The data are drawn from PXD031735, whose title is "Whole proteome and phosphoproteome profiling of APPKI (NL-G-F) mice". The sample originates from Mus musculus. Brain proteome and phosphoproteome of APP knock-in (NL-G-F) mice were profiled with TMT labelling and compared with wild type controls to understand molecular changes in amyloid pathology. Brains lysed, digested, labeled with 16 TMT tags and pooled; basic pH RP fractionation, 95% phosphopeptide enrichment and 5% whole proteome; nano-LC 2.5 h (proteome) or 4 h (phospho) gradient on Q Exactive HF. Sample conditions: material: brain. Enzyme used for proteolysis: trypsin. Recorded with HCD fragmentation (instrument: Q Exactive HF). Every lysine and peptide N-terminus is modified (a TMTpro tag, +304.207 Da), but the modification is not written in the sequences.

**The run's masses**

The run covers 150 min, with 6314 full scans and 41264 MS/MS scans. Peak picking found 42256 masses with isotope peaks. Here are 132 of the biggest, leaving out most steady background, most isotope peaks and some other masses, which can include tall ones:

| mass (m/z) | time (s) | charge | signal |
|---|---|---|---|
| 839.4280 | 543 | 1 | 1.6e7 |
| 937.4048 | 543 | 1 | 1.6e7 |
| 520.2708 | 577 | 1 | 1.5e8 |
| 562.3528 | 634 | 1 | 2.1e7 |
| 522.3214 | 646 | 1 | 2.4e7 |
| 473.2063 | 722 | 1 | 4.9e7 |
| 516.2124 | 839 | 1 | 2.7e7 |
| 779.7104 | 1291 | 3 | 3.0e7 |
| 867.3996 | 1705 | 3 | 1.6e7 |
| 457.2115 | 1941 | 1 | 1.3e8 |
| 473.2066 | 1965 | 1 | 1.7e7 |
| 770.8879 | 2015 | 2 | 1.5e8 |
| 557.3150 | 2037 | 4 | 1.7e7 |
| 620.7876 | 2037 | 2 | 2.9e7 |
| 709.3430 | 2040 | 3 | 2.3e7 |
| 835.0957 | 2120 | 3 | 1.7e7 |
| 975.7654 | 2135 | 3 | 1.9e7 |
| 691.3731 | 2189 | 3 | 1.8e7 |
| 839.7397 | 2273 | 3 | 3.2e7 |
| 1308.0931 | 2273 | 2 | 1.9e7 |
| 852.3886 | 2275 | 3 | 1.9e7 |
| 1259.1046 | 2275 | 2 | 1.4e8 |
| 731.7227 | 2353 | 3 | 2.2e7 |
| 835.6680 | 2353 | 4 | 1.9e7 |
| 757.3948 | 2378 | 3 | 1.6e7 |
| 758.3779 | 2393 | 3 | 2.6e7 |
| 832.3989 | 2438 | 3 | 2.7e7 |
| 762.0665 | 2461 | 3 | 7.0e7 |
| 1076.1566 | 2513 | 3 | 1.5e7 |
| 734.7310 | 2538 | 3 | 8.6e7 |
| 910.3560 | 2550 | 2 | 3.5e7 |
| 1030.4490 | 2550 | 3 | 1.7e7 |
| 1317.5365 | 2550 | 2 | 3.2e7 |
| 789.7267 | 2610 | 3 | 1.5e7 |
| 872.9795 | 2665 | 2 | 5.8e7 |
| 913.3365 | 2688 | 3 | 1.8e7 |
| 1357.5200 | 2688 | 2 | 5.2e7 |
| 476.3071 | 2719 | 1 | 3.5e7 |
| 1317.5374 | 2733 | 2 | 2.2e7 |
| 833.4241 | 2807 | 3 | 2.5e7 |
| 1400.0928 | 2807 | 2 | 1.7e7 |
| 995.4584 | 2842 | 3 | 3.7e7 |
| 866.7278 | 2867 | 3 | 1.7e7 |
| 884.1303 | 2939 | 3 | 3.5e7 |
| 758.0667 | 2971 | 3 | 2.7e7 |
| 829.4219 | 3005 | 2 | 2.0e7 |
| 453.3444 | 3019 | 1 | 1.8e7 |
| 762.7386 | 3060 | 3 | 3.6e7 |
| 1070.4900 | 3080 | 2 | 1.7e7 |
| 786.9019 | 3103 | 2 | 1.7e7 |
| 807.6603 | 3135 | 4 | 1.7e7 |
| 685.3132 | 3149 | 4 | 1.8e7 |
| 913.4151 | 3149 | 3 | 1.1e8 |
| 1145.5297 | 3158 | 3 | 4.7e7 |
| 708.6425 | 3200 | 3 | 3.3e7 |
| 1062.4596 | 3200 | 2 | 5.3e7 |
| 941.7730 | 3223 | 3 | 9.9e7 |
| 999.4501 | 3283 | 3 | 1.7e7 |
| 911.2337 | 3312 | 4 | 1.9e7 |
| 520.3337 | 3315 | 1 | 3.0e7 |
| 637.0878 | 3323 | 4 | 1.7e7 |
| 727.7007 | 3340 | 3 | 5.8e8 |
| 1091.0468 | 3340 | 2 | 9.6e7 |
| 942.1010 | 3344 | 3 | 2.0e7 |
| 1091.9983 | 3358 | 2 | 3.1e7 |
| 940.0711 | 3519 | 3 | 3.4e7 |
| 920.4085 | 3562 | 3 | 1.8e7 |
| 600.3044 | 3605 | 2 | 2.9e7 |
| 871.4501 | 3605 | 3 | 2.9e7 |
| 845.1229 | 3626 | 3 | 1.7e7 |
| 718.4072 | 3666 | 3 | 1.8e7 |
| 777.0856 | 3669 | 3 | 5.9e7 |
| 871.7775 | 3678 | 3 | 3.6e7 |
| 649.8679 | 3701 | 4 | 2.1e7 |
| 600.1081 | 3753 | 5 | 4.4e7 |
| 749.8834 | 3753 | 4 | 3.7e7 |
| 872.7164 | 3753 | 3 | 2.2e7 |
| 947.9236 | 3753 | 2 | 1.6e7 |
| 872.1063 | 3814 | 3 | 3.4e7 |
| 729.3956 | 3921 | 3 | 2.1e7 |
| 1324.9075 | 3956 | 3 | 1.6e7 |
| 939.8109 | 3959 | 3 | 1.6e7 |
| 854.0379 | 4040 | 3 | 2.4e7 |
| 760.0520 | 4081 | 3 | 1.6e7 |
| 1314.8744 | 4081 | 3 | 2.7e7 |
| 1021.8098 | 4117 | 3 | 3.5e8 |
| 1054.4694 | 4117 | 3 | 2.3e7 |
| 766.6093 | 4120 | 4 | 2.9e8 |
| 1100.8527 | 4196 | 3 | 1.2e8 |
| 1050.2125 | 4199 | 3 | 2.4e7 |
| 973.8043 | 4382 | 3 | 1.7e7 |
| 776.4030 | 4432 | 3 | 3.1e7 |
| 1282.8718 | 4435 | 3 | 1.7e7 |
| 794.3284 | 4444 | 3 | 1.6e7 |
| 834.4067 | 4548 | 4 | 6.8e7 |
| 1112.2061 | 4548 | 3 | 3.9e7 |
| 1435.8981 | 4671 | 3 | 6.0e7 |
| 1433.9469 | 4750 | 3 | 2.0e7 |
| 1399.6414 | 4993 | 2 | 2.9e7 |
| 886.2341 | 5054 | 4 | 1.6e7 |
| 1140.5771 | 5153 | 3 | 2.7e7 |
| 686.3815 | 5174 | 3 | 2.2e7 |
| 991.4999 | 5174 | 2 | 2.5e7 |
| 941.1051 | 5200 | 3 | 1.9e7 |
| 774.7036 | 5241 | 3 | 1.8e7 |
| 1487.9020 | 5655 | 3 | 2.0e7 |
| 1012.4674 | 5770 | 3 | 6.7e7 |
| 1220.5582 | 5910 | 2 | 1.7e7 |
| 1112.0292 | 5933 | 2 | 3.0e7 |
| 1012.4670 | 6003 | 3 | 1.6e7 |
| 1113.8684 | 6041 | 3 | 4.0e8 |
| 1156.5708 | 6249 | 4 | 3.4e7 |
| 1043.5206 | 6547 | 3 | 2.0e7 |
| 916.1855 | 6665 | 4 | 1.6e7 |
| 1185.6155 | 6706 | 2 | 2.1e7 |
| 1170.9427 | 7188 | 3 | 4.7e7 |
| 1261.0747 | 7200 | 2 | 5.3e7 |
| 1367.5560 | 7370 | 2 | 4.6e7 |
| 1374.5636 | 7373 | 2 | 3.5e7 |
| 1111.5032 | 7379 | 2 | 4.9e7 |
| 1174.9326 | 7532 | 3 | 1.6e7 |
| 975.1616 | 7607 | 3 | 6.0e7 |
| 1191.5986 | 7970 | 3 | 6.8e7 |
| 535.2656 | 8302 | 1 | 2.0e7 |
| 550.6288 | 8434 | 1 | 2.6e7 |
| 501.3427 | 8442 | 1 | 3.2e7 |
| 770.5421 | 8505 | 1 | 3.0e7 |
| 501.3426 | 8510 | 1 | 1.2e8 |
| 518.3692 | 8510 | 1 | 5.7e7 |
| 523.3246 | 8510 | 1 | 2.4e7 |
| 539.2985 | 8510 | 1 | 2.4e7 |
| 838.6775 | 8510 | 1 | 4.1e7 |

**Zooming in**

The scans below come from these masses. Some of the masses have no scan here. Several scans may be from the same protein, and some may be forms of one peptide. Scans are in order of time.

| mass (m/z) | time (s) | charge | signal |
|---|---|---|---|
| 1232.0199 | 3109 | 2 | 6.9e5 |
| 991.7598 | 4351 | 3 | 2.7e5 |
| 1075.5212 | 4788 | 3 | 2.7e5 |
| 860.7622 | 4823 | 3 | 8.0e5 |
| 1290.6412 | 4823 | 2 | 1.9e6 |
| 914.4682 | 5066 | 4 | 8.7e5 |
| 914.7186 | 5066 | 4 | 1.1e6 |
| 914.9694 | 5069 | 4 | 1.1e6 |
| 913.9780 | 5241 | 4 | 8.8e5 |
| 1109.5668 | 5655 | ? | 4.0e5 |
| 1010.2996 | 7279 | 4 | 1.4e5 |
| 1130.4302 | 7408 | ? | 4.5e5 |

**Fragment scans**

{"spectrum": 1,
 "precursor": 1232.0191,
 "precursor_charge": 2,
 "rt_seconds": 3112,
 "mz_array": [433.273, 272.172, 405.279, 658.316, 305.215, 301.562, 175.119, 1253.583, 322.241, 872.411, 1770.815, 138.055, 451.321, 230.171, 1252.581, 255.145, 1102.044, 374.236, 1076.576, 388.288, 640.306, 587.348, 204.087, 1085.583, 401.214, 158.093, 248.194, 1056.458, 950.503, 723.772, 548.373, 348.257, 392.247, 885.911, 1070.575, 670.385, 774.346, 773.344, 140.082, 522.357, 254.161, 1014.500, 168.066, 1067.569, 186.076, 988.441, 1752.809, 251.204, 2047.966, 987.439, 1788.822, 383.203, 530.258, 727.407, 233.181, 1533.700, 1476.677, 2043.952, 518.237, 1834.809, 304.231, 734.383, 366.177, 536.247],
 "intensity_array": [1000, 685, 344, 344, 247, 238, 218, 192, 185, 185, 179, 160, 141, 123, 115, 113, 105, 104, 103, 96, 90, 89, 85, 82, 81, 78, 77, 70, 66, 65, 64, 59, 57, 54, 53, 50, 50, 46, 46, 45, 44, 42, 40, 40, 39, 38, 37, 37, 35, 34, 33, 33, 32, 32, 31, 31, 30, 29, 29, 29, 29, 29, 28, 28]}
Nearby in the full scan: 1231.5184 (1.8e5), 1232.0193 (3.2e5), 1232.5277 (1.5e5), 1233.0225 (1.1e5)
Plausible peptides:
  QPGM[Oxidation]GPGS[Phospho]PVS[Phospho]DVDQEEPR isolated at M+1, probability 0.99
Annotation: 175.119 = y1, 272.172 = y2, 401.214 = y3, 530.258 = y4, 658.316 = y5, 773.344 = y6, 872.411 = y7, 987.439 = y8, 433.273 = b1, 587.348 = b3, 734.383 = b4, 158.093 = y1-17, 254.161 = y2-18, 255.145 = y2-17, 383.203 = y3-18, 640.306 = y5-18, 1056.458 = y9-98, 1252.581 = y11-98, 670.385 = b4-64, 727.407 = b5-64, 1014.500 = b8-98, 1834.809 = b15-98, 405.279 = a1, 305.215 = intact tag, 774.346 = y6 13C, 988.441 = y8 13C, 1253.583 = y11-98 13C

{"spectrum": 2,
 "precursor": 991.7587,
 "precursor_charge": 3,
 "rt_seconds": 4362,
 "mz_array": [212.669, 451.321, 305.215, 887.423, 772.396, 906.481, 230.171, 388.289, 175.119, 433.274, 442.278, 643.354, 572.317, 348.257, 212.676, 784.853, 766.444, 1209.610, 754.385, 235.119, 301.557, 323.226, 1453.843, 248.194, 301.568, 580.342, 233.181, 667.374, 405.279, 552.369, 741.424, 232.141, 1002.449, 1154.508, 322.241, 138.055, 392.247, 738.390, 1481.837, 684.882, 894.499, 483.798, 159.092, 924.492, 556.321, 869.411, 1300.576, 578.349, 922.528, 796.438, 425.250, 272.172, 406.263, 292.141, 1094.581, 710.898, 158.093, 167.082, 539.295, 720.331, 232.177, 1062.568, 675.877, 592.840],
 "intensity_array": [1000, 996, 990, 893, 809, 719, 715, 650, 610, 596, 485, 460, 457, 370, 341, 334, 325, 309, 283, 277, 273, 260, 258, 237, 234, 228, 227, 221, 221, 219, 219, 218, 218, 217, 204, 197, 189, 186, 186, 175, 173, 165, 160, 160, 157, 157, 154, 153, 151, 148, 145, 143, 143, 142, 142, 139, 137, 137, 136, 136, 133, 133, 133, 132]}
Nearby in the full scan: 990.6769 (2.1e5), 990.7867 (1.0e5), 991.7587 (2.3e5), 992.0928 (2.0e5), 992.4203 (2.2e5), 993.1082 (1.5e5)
Plausible peptides:
  QFSVQAEDERES[Phospho]T[Phospho]DDESNPLGR, probability 0.99
Annotation: 175.119 = y1, 232.141 = y2, 442.278 = y4, 556.321 = y5, 643.354 = y6, 772.396 = y7, 887.423 = y8, 1002.449 = y9, 433.274 = b1, 580.342 = b2, 667.374 = b3, 766.444 = b4, 894.499 = b5, 1094.581 = b7, 1209.610 = b8, 158.093 = y1-17, 425.250 = y4-17, 539.295 = y5-17, 754.385 = y7-18, 869.411 = y8-18, 405.279 = a1, 305.215 = intact tag

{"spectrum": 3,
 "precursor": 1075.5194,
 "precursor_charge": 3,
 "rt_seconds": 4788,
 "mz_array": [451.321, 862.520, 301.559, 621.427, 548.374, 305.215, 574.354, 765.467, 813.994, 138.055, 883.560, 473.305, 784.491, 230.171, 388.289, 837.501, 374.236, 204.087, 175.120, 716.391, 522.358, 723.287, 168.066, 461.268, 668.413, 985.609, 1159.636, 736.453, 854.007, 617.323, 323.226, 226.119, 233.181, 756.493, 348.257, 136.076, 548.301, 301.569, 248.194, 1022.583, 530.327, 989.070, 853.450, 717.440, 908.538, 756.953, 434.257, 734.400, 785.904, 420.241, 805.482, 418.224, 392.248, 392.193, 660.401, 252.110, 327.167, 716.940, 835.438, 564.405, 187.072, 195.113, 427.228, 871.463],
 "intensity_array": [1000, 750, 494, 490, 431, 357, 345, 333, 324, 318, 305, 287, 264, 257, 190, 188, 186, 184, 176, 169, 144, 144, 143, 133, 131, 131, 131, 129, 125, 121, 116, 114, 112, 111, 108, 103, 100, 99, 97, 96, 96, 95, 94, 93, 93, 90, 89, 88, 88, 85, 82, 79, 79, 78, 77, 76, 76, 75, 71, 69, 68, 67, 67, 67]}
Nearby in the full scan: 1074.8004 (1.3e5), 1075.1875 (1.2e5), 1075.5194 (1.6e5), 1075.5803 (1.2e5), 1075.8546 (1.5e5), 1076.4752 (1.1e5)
Plausible peptides:
  SS[Phospho]SSVHLM[Oxidation]EPQT[Phospho]TVVHNATDGIK isolated at M+2, probability 0.20
  SS[Phospho]SSVHLM[Oxidation]EPQTT[Phospho]VVHNATDGIK isolated at M+2, probability 0.15
  SSS[Phospho]SVHLM[Oxidation]EPQT[Phospho]TVVHNATDGIK isolated at M+2, probability 0.15
  SSS[Phospho]SVHLM[Oxidation]EPQTT[Phospho]VVHNATDGIK isolated at M+2, probability 0.10
  something else, probability 0.40
The fragments leave the site open.
Annotation (first sequence): 451.321 = y1, 564.405 = y2, 621.427 = y3, 736.453 = y4, 837.501 = y5, 908.538 = y6, 1022.583 = y7, 1159.636 = y8, 392.248 = b1, 461.268 = b2-98, 548.301 = b3-98, 734.400 = b5-98, 871.463 = b6-98, 305.215 = intact tag

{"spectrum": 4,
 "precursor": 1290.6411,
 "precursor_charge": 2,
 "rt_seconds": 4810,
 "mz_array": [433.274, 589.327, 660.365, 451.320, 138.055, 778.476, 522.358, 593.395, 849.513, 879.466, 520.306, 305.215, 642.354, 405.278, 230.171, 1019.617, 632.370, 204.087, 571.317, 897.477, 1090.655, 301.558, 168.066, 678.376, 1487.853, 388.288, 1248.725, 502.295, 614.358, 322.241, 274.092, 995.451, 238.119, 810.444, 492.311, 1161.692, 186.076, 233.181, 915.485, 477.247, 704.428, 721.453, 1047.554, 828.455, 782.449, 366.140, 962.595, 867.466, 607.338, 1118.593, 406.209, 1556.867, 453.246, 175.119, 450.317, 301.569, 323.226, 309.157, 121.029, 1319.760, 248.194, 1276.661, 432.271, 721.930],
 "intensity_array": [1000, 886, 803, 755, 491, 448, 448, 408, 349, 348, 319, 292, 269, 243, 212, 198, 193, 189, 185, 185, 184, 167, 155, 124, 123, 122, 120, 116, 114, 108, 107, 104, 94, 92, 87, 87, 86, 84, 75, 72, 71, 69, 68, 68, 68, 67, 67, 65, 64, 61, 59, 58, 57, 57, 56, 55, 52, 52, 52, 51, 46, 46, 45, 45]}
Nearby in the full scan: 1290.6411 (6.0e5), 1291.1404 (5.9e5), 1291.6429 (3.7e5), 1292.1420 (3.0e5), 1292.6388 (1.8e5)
Plausible peptides:
  QSS[Phospho]APAS[Phospho]PAASAAGLAGQAAK, probability 0.98
Annotation: 451.320 = y1, 522.358 = y2, 593.395 = y3, 721.453 = y4, 778.476 = y5, 849.513 = y6, 962.595 = y7, 1019.617 = y8, 1090.655 = y9, 1161.692 = y10, 1248.725 = y11, 1319.760 = y12, 1487.853 = y14, 433.274 = b1, 520.306 = b2, 704.428 = y4-17, 1556.867 = y15-98, 502.295 = b2-18, 589.327 = b3-98, 660.365 = b4-98, 828.455 = b6-98, 995.451 = b7-98, 405.278 = a1, 492.311 = a2, 305.215 = intact tag

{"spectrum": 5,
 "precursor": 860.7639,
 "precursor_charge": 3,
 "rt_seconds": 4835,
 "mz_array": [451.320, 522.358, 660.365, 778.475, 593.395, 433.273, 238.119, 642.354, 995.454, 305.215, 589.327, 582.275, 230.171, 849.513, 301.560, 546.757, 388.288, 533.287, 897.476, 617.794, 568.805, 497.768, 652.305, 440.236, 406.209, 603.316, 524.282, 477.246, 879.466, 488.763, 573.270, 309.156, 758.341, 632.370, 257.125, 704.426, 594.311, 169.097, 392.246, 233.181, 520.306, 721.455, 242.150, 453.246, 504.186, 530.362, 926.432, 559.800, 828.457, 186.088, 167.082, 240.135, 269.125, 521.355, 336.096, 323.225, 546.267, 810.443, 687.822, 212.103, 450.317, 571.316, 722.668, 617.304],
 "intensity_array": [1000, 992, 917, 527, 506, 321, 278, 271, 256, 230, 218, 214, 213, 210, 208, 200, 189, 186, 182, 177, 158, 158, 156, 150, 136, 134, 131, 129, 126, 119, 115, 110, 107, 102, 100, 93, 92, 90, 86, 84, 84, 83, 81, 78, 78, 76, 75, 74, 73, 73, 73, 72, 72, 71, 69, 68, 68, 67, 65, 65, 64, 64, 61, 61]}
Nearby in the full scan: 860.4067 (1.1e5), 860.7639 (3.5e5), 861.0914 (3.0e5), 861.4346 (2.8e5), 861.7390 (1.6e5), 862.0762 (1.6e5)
The same neutral mass as scan 4, in a different charge state and at about the same time. The peaks in common include that scan's b1, b2, y1, y2, y3, y4, y5 and y6.
Plausible peptides:
  QSS[Phospho]APAS[Phospho]PAASAAGLAGQAAK, probability 0.98
Annotation: 451.320 = y1, 522.358 = y2, 593.395 = y3, 721.455 = y4, 778.475 = y5, 849.513 = y6, 433.273 = b1, 520.306 = b2, 758.341 = b4, 926.432 = b6, 704.426 = y4-17, 589.327 = b3-98, 660.365 = b4-98, 828.457 = b6-98, 995.454 = b7-98, 169.097 = internal AP, 186.088 = internal GQ, 240.135 = internal APA, 242.150 = internal AGL, 257.125 = internal AGQ, 336.096 = internal S[Phospho]AP, 504.186 = internal PAS[Phospho]PA, 305.215 = intact tag

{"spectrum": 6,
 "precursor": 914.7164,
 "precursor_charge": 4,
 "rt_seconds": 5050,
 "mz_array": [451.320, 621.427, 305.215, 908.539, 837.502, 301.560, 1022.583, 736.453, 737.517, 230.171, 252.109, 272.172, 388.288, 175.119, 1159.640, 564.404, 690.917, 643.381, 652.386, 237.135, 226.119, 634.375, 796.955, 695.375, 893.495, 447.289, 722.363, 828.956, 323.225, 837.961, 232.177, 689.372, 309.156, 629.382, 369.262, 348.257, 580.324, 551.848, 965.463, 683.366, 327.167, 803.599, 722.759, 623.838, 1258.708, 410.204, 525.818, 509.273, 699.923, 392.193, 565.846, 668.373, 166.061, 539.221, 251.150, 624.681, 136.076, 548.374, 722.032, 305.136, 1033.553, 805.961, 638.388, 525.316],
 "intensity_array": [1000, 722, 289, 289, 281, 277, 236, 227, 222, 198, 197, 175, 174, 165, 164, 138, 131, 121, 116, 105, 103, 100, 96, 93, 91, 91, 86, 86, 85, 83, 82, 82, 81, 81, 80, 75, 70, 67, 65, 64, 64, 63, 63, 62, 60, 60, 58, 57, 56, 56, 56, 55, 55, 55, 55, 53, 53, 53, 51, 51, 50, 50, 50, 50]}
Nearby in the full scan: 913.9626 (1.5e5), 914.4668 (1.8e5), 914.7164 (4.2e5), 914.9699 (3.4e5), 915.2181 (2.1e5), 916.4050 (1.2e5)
Plausible peptides:
  KSS[Phospho]SS[Phospho]VHLM[Oxidation]EPQTTVVHNATDGIK isolated at M+1, probability 0.30
  KSS[Phospho]S[Phospho]SVHLM[Oxidation]EPQTTVVHNATDGIK isolated at M+1, probability 0.25
  KS[Phospho]SSS[Phospho]VHLM[Oxidation]EPQTTVVHNATDGIK isolated at M+1, probability 0.15
  KS[Phospho]SS[Phospho]SVHLM[Oxidation]EPQTTVVHNATDGIK isolated at M+1, probability 0.10
  something else, probability 0.20
The fragments leave the site open.
Annotation (first sequence): 451.320 = y1, 564.404 = y2, 621.427 = y3, 736.453 = y4, 837.502 = y5, 908.539 = y6, 1022.583 = y7, 1159.640 = y8, 580.324 = y8^2, 1258.708 = y9, 737.517 = b1, 369.262 = b1^2, 447.289 = b3-98^2, 623.838 = b6-98^2, 226.119 = internal PQ, 237.135 = internal VH, 251.150 = internal HL, 252.109 = internal HN, 309.156 = internal PQT-18, 327.167 = internal PQT, 305.215 = intact tag

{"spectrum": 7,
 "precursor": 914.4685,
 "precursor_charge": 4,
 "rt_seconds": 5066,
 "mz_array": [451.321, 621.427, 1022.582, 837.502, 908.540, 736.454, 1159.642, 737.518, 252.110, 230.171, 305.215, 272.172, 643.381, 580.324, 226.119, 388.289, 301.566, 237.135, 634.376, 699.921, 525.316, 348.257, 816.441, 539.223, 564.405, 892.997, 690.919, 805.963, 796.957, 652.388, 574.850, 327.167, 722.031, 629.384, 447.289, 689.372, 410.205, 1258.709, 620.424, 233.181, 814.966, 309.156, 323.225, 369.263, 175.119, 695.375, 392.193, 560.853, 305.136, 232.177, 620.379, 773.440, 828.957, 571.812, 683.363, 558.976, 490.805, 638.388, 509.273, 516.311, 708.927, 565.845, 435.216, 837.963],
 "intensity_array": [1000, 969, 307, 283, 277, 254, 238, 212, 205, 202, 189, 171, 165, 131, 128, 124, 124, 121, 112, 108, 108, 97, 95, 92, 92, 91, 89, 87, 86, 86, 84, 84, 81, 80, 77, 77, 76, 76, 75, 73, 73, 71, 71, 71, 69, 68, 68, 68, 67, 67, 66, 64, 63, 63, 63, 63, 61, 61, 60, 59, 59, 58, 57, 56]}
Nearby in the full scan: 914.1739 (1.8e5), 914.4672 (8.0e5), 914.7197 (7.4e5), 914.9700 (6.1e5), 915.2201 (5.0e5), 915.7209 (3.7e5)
Plausible peptides:
  KSS[Phospho]SSVHLM[Oxidation]EPQT[Phospho]TVVHNATDGIK, probability 0.30
  KSS[Phospho]SSVHLM[Oxidation]EPQTT[Phospho]VVHNATDGIK, probability 0.20
  KS[Phospho]SSSVHLM[Oxidation]EPQT[Phospho]TVVHNATDGIK, probability 0.15
  KS[Phospho]SSSVHLM[Oxidation]EPQTT[Phospho]VVHNATDGIK, probability 0.10
  something else, probability 0.25
The fragments leave the site open.
Annotation (first sequence): 451.321 = y1, 564.405 = y2, 621.427 = y3, 736.454 = y4, 837.502 = y5, 908.540 = y6, 1022.582 = y7, 1159.642 = y8, 580.324 = y8^2, 1258.709 = y9, 737.518 = b1, 369.263 = b1^2, 571.812 = y8-17^2, 447.289 = b3-98^2, 490.805 = b4-98^2, 652.388 = b7-98^2, 708.927 = b8-98^2, 226.119 = internal PQ, 237.135 = internal VH, 252.110 = internal HN, 305.215 = intact tag

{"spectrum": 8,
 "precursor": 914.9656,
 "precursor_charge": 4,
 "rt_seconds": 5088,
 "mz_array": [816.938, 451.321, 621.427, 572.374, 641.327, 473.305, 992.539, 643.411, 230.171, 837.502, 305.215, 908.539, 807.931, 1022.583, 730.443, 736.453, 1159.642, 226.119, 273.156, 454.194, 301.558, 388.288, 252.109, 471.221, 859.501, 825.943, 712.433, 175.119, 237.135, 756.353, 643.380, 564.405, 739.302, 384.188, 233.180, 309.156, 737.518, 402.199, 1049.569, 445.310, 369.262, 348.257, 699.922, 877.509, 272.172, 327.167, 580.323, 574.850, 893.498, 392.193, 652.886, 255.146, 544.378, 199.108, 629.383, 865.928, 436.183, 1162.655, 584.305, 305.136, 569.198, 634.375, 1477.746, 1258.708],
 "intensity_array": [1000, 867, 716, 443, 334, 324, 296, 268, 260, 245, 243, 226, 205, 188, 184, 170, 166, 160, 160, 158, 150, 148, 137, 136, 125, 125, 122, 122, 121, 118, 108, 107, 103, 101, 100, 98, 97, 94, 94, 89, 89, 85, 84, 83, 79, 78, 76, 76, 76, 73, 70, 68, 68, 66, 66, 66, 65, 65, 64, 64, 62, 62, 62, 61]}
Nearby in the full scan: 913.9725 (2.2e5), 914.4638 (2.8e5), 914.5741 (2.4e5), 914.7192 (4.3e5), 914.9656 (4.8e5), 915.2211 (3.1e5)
Plausible peptides:
  KSS[Phospho]SS[Phospho]VHLM[Oxidation]EPQTTVVHNATDGIK isolated at M+2, probability 0.15
  KSSS[Phospho]S[Phospho]VHLM[Oxidation]EPQTTVVHNATDGIK isolated at M+2, probability 0.10
  KS[Phospho]SSS[Phospho]VHLM[Oxidation]EPQTTVVHNATDGIK isolated at M+2, probability 0.10
  KS[Phospho]SS[Phospho]SVHLM[Oxidation]EPQ[Deamidated]TTVVHNATDGIK isolated at M+1, probability 0.10
  something else, probability 0.55
Annotation (first sequence): 451.321 = y1, 564.405 = y2, 621.427 = y3, 736.453 = y4, 837.502 = y5, 908.539 = y6, 1022.583 = y7, 1159.642 = y8, 580.323 = y8^2, 1258.708 = y9, 737.518 = b1, 369.262 = b1^2, 309.156 = internal PQT-18, 327.167 = internal PQT, 305.215 = intact tag

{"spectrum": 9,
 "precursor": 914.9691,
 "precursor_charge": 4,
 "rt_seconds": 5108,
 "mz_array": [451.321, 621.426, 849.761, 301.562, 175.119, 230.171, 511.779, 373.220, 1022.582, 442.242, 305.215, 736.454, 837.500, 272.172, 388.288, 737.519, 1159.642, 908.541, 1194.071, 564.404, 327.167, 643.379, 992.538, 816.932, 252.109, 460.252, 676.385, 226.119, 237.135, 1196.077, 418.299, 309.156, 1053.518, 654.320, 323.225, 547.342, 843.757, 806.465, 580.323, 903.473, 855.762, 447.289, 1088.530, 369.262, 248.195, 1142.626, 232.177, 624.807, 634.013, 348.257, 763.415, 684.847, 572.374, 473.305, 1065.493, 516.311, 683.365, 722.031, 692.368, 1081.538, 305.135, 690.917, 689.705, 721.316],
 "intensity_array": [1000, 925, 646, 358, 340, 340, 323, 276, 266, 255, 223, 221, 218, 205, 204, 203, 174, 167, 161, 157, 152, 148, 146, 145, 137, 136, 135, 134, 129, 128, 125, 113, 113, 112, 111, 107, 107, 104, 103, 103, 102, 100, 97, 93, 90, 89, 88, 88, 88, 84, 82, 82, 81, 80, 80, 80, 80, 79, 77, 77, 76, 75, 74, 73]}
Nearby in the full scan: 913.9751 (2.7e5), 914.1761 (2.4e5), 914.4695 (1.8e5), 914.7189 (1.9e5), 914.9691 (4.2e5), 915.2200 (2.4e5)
Plausible peptides:
  KSS[Phospho]SS[Phospho]VHLM[Oxidation]EPQTTVVHNATDGIK isolated at M+2, probability 0.35
  KSS[Phospho]S[Phospho]SVHLM[Oxidation]EPQTTVVHNATDGIK isolated at M+2, probability 0.20
  KS[Phospho]SSS[Phospho]VHLM[Oxidation]EPQTTVVHNATDGIK isolated at M+2, probability 0.15
  KS[Phospho]SS[Phospho]SVHLM[Oxidation]EPQTTVVHNATDGIK isolated at M+2, probability 0.10
  something else, probability 0.20
The fragments leave the site open.
Annotation (first sequence): 451.321 = y1, 564.404 = y2, 621.426 = y3, 736.454 = y4, 837.500 = y5, 908.541 = y6, 1022.582 = y7, 1159.642 = y8, 580.323 = y8^2, 737.519 = b1, 369.262 = b1^2, 447.289 = b3-98^2, 692.368 = b7-98^2, 309.156 = internal PQT-18, 327.167 = internal PQT, 305.215 = intact tag

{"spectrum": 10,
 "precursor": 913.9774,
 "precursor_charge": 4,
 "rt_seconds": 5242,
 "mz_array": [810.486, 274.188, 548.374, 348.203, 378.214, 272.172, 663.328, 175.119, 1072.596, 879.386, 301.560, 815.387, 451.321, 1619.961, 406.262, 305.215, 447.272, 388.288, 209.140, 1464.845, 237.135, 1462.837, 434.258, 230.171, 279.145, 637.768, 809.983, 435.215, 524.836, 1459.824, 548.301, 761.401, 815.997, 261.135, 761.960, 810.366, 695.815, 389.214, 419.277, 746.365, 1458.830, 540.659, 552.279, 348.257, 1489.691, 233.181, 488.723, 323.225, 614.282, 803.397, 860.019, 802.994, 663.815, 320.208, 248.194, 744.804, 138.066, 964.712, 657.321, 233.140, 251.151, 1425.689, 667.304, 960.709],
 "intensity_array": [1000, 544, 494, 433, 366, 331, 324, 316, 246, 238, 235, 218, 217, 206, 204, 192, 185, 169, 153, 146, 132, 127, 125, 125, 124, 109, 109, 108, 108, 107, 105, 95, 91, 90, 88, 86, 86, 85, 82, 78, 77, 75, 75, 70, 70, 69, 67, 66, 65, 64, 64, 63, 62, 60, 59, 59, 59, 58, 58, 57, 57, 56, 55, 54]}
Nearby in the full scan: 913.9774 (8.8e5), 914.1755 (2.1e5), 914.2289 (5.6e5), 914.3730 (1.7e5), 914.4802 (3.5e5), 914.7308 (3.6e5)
Plausible peptides:
  ENDM[Oxidation]S[Phospho]PSNNVVPIHVPPTTENKPK, probability 0.90
Annotation: 451.321 = y1, 548.374 = y2, 761.960 = y8^2, 1619.961 = y9, 810.486 = y9^2, 540.659 = y9^3, 860.019 = y10^2, 434.258 = b1, 548.301 = b2, 663.328 = b3, 810.366 = b4, 746.365 = b4-64, 879.386 = b5-98, 1489.691 = b11-98, 406.262 = a1, 348.203 = internal PIH, 447.272 = internal VPIH, 305.215 = intact tag

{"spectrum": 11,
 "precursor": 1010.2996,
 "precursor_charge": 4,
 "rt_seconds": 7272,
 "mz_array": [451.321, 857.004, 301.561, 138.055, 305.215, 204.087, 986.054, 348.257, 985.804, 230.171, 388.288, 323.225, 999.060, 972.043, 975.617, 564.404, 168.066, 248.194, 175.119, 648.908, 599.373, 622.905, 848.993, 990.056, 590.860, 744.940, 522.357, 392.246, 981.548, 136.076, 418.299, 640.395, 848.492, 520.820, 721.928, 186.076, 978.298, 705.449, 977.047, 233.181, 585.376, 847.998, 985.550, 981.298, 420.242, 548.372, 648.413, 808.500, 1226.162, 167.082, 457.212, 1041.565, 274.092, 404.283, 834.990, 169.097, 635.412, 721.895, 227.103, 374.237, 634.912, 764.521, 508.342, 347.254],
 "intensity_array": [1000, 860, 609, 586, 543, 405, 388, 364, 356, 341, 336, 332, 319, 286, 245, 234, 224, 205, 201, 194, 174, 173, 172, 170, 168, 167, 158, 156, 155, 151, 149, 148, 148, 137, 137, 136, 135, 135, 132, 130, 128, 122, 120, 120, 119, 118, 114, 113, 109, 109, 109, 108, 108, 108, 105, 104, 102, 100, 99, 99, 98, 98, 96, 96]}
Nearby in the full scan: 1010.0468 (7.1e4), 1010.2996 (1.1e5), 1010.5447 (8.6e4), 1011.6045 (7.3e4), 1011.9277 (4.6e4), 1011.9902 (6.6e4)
Plausible peptides:
  RRPTPATLVLTSDQSS[Phospho]PEIDEDRIPNSLLK isolated at M+1, probability 0.80
  RRPTPATLVLTSDQS[Phospho]SPEIDEDRIPNSLLK isolated at M+1, probability 0.05
  something else, probability 0.15
The fragments leave the site open.
Annotation (first sequence): 451.321 = y1, 564.404 = y2, 764.521 = y4, 975.617 = y6, 622.905 = y8^2, 744.940 = y10^2, 972.043 = y14^2, 599.373 = b8^2, 648.908 = b9^2, 705.449 = b10^2, 857.004 = b13^2, 590.860 = b8-17^2, 640.395 = b9-17^2, 847.998 = b13-18^2, 848.492 = b13-17^2, 999.060 = b16-98^2, 1226.162 = b20-98^2, 985.550 = precursor-98^4, 305.215 = intact tag, 848.993 = b13-17^2 13C, 985.804 = precursor-98^4 13C, 986.054 = precursor-98^4 13C2

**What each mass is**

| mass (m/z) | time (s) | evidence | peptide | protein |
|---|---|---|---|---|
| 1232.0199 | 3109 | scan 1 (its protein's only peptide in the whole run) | QPGM[Oxidation]GPGS[Phospho]PVS[Phospho]DVDQEEPR isolated at M+1 | Plppr3 (rests on one peptide) |
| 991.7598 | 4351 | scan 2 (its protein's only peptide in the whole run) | QFSVQAEDERES[Phospho]T[Phospho]DDESNPLGR | Trip12 (rests on one peptide) |
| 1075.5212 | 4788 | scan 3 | SS[Phospho]SSVHLM[Oxidation]EPQT[Phospho]TVVHNATDGIK isolated at M+2 (only a guess) | Camk2g, if the peptide is right |
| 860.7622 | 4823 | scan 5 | QSS[Phospho]APAS[Phospho]PAASAAGLAGQAAK | Camk2g |
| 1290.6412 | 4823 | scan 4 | QSS[Phospho]APAS[Phospho]PAASAAGLAGQAAK | Camk2g |
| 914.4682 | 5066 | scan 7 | KSS[Phospho]SSVHLM[Oxidation]EPQT[Phospho]TVVHNATDGIK (only a guess) | Camk2g, if the peptide is right |
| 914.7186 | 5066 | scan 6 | KSS[Phospho]SS[Phospho]VHLM[Oxidation]EPQTTVVHNATDGIK isolated at M+1 (only a guess) | Camk2g, if the peptide is right |
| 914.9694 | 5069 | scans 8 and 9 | KSS[Phospho]SS[Phospho]VHLM[Oxidation]EPQTTVVHNATDGIK isolated at M+2 (site uncertain) | Camk2g |
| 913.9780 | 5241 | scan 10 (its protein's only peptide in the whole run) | ENDM[Oxidation]S[Phospho]PSNNVVPIHVPPTTENKPK | Rab11a (rests on one peptide) |
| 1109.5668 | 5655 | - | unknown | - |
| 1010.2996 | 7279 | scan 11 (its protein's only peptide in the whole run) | RRPTPATLVLTSDQSS[Phospho]PEIDEDRIPNSLLK isolated at M+1 (site uncertain) | Ppp1r1a (rests on one peptide) |
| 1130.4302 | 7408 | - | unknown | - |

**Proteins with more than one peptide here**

- Scans 4, 5 and 9: 2 peptides of Calcium/calmodulin-dependent protein kinase II gamma (Camk2g, A0A286YCB8). These scans cover residues 125-145 and 160-183 of its 224 residues. Scans 3, 6, 7 and 8 may belong here too.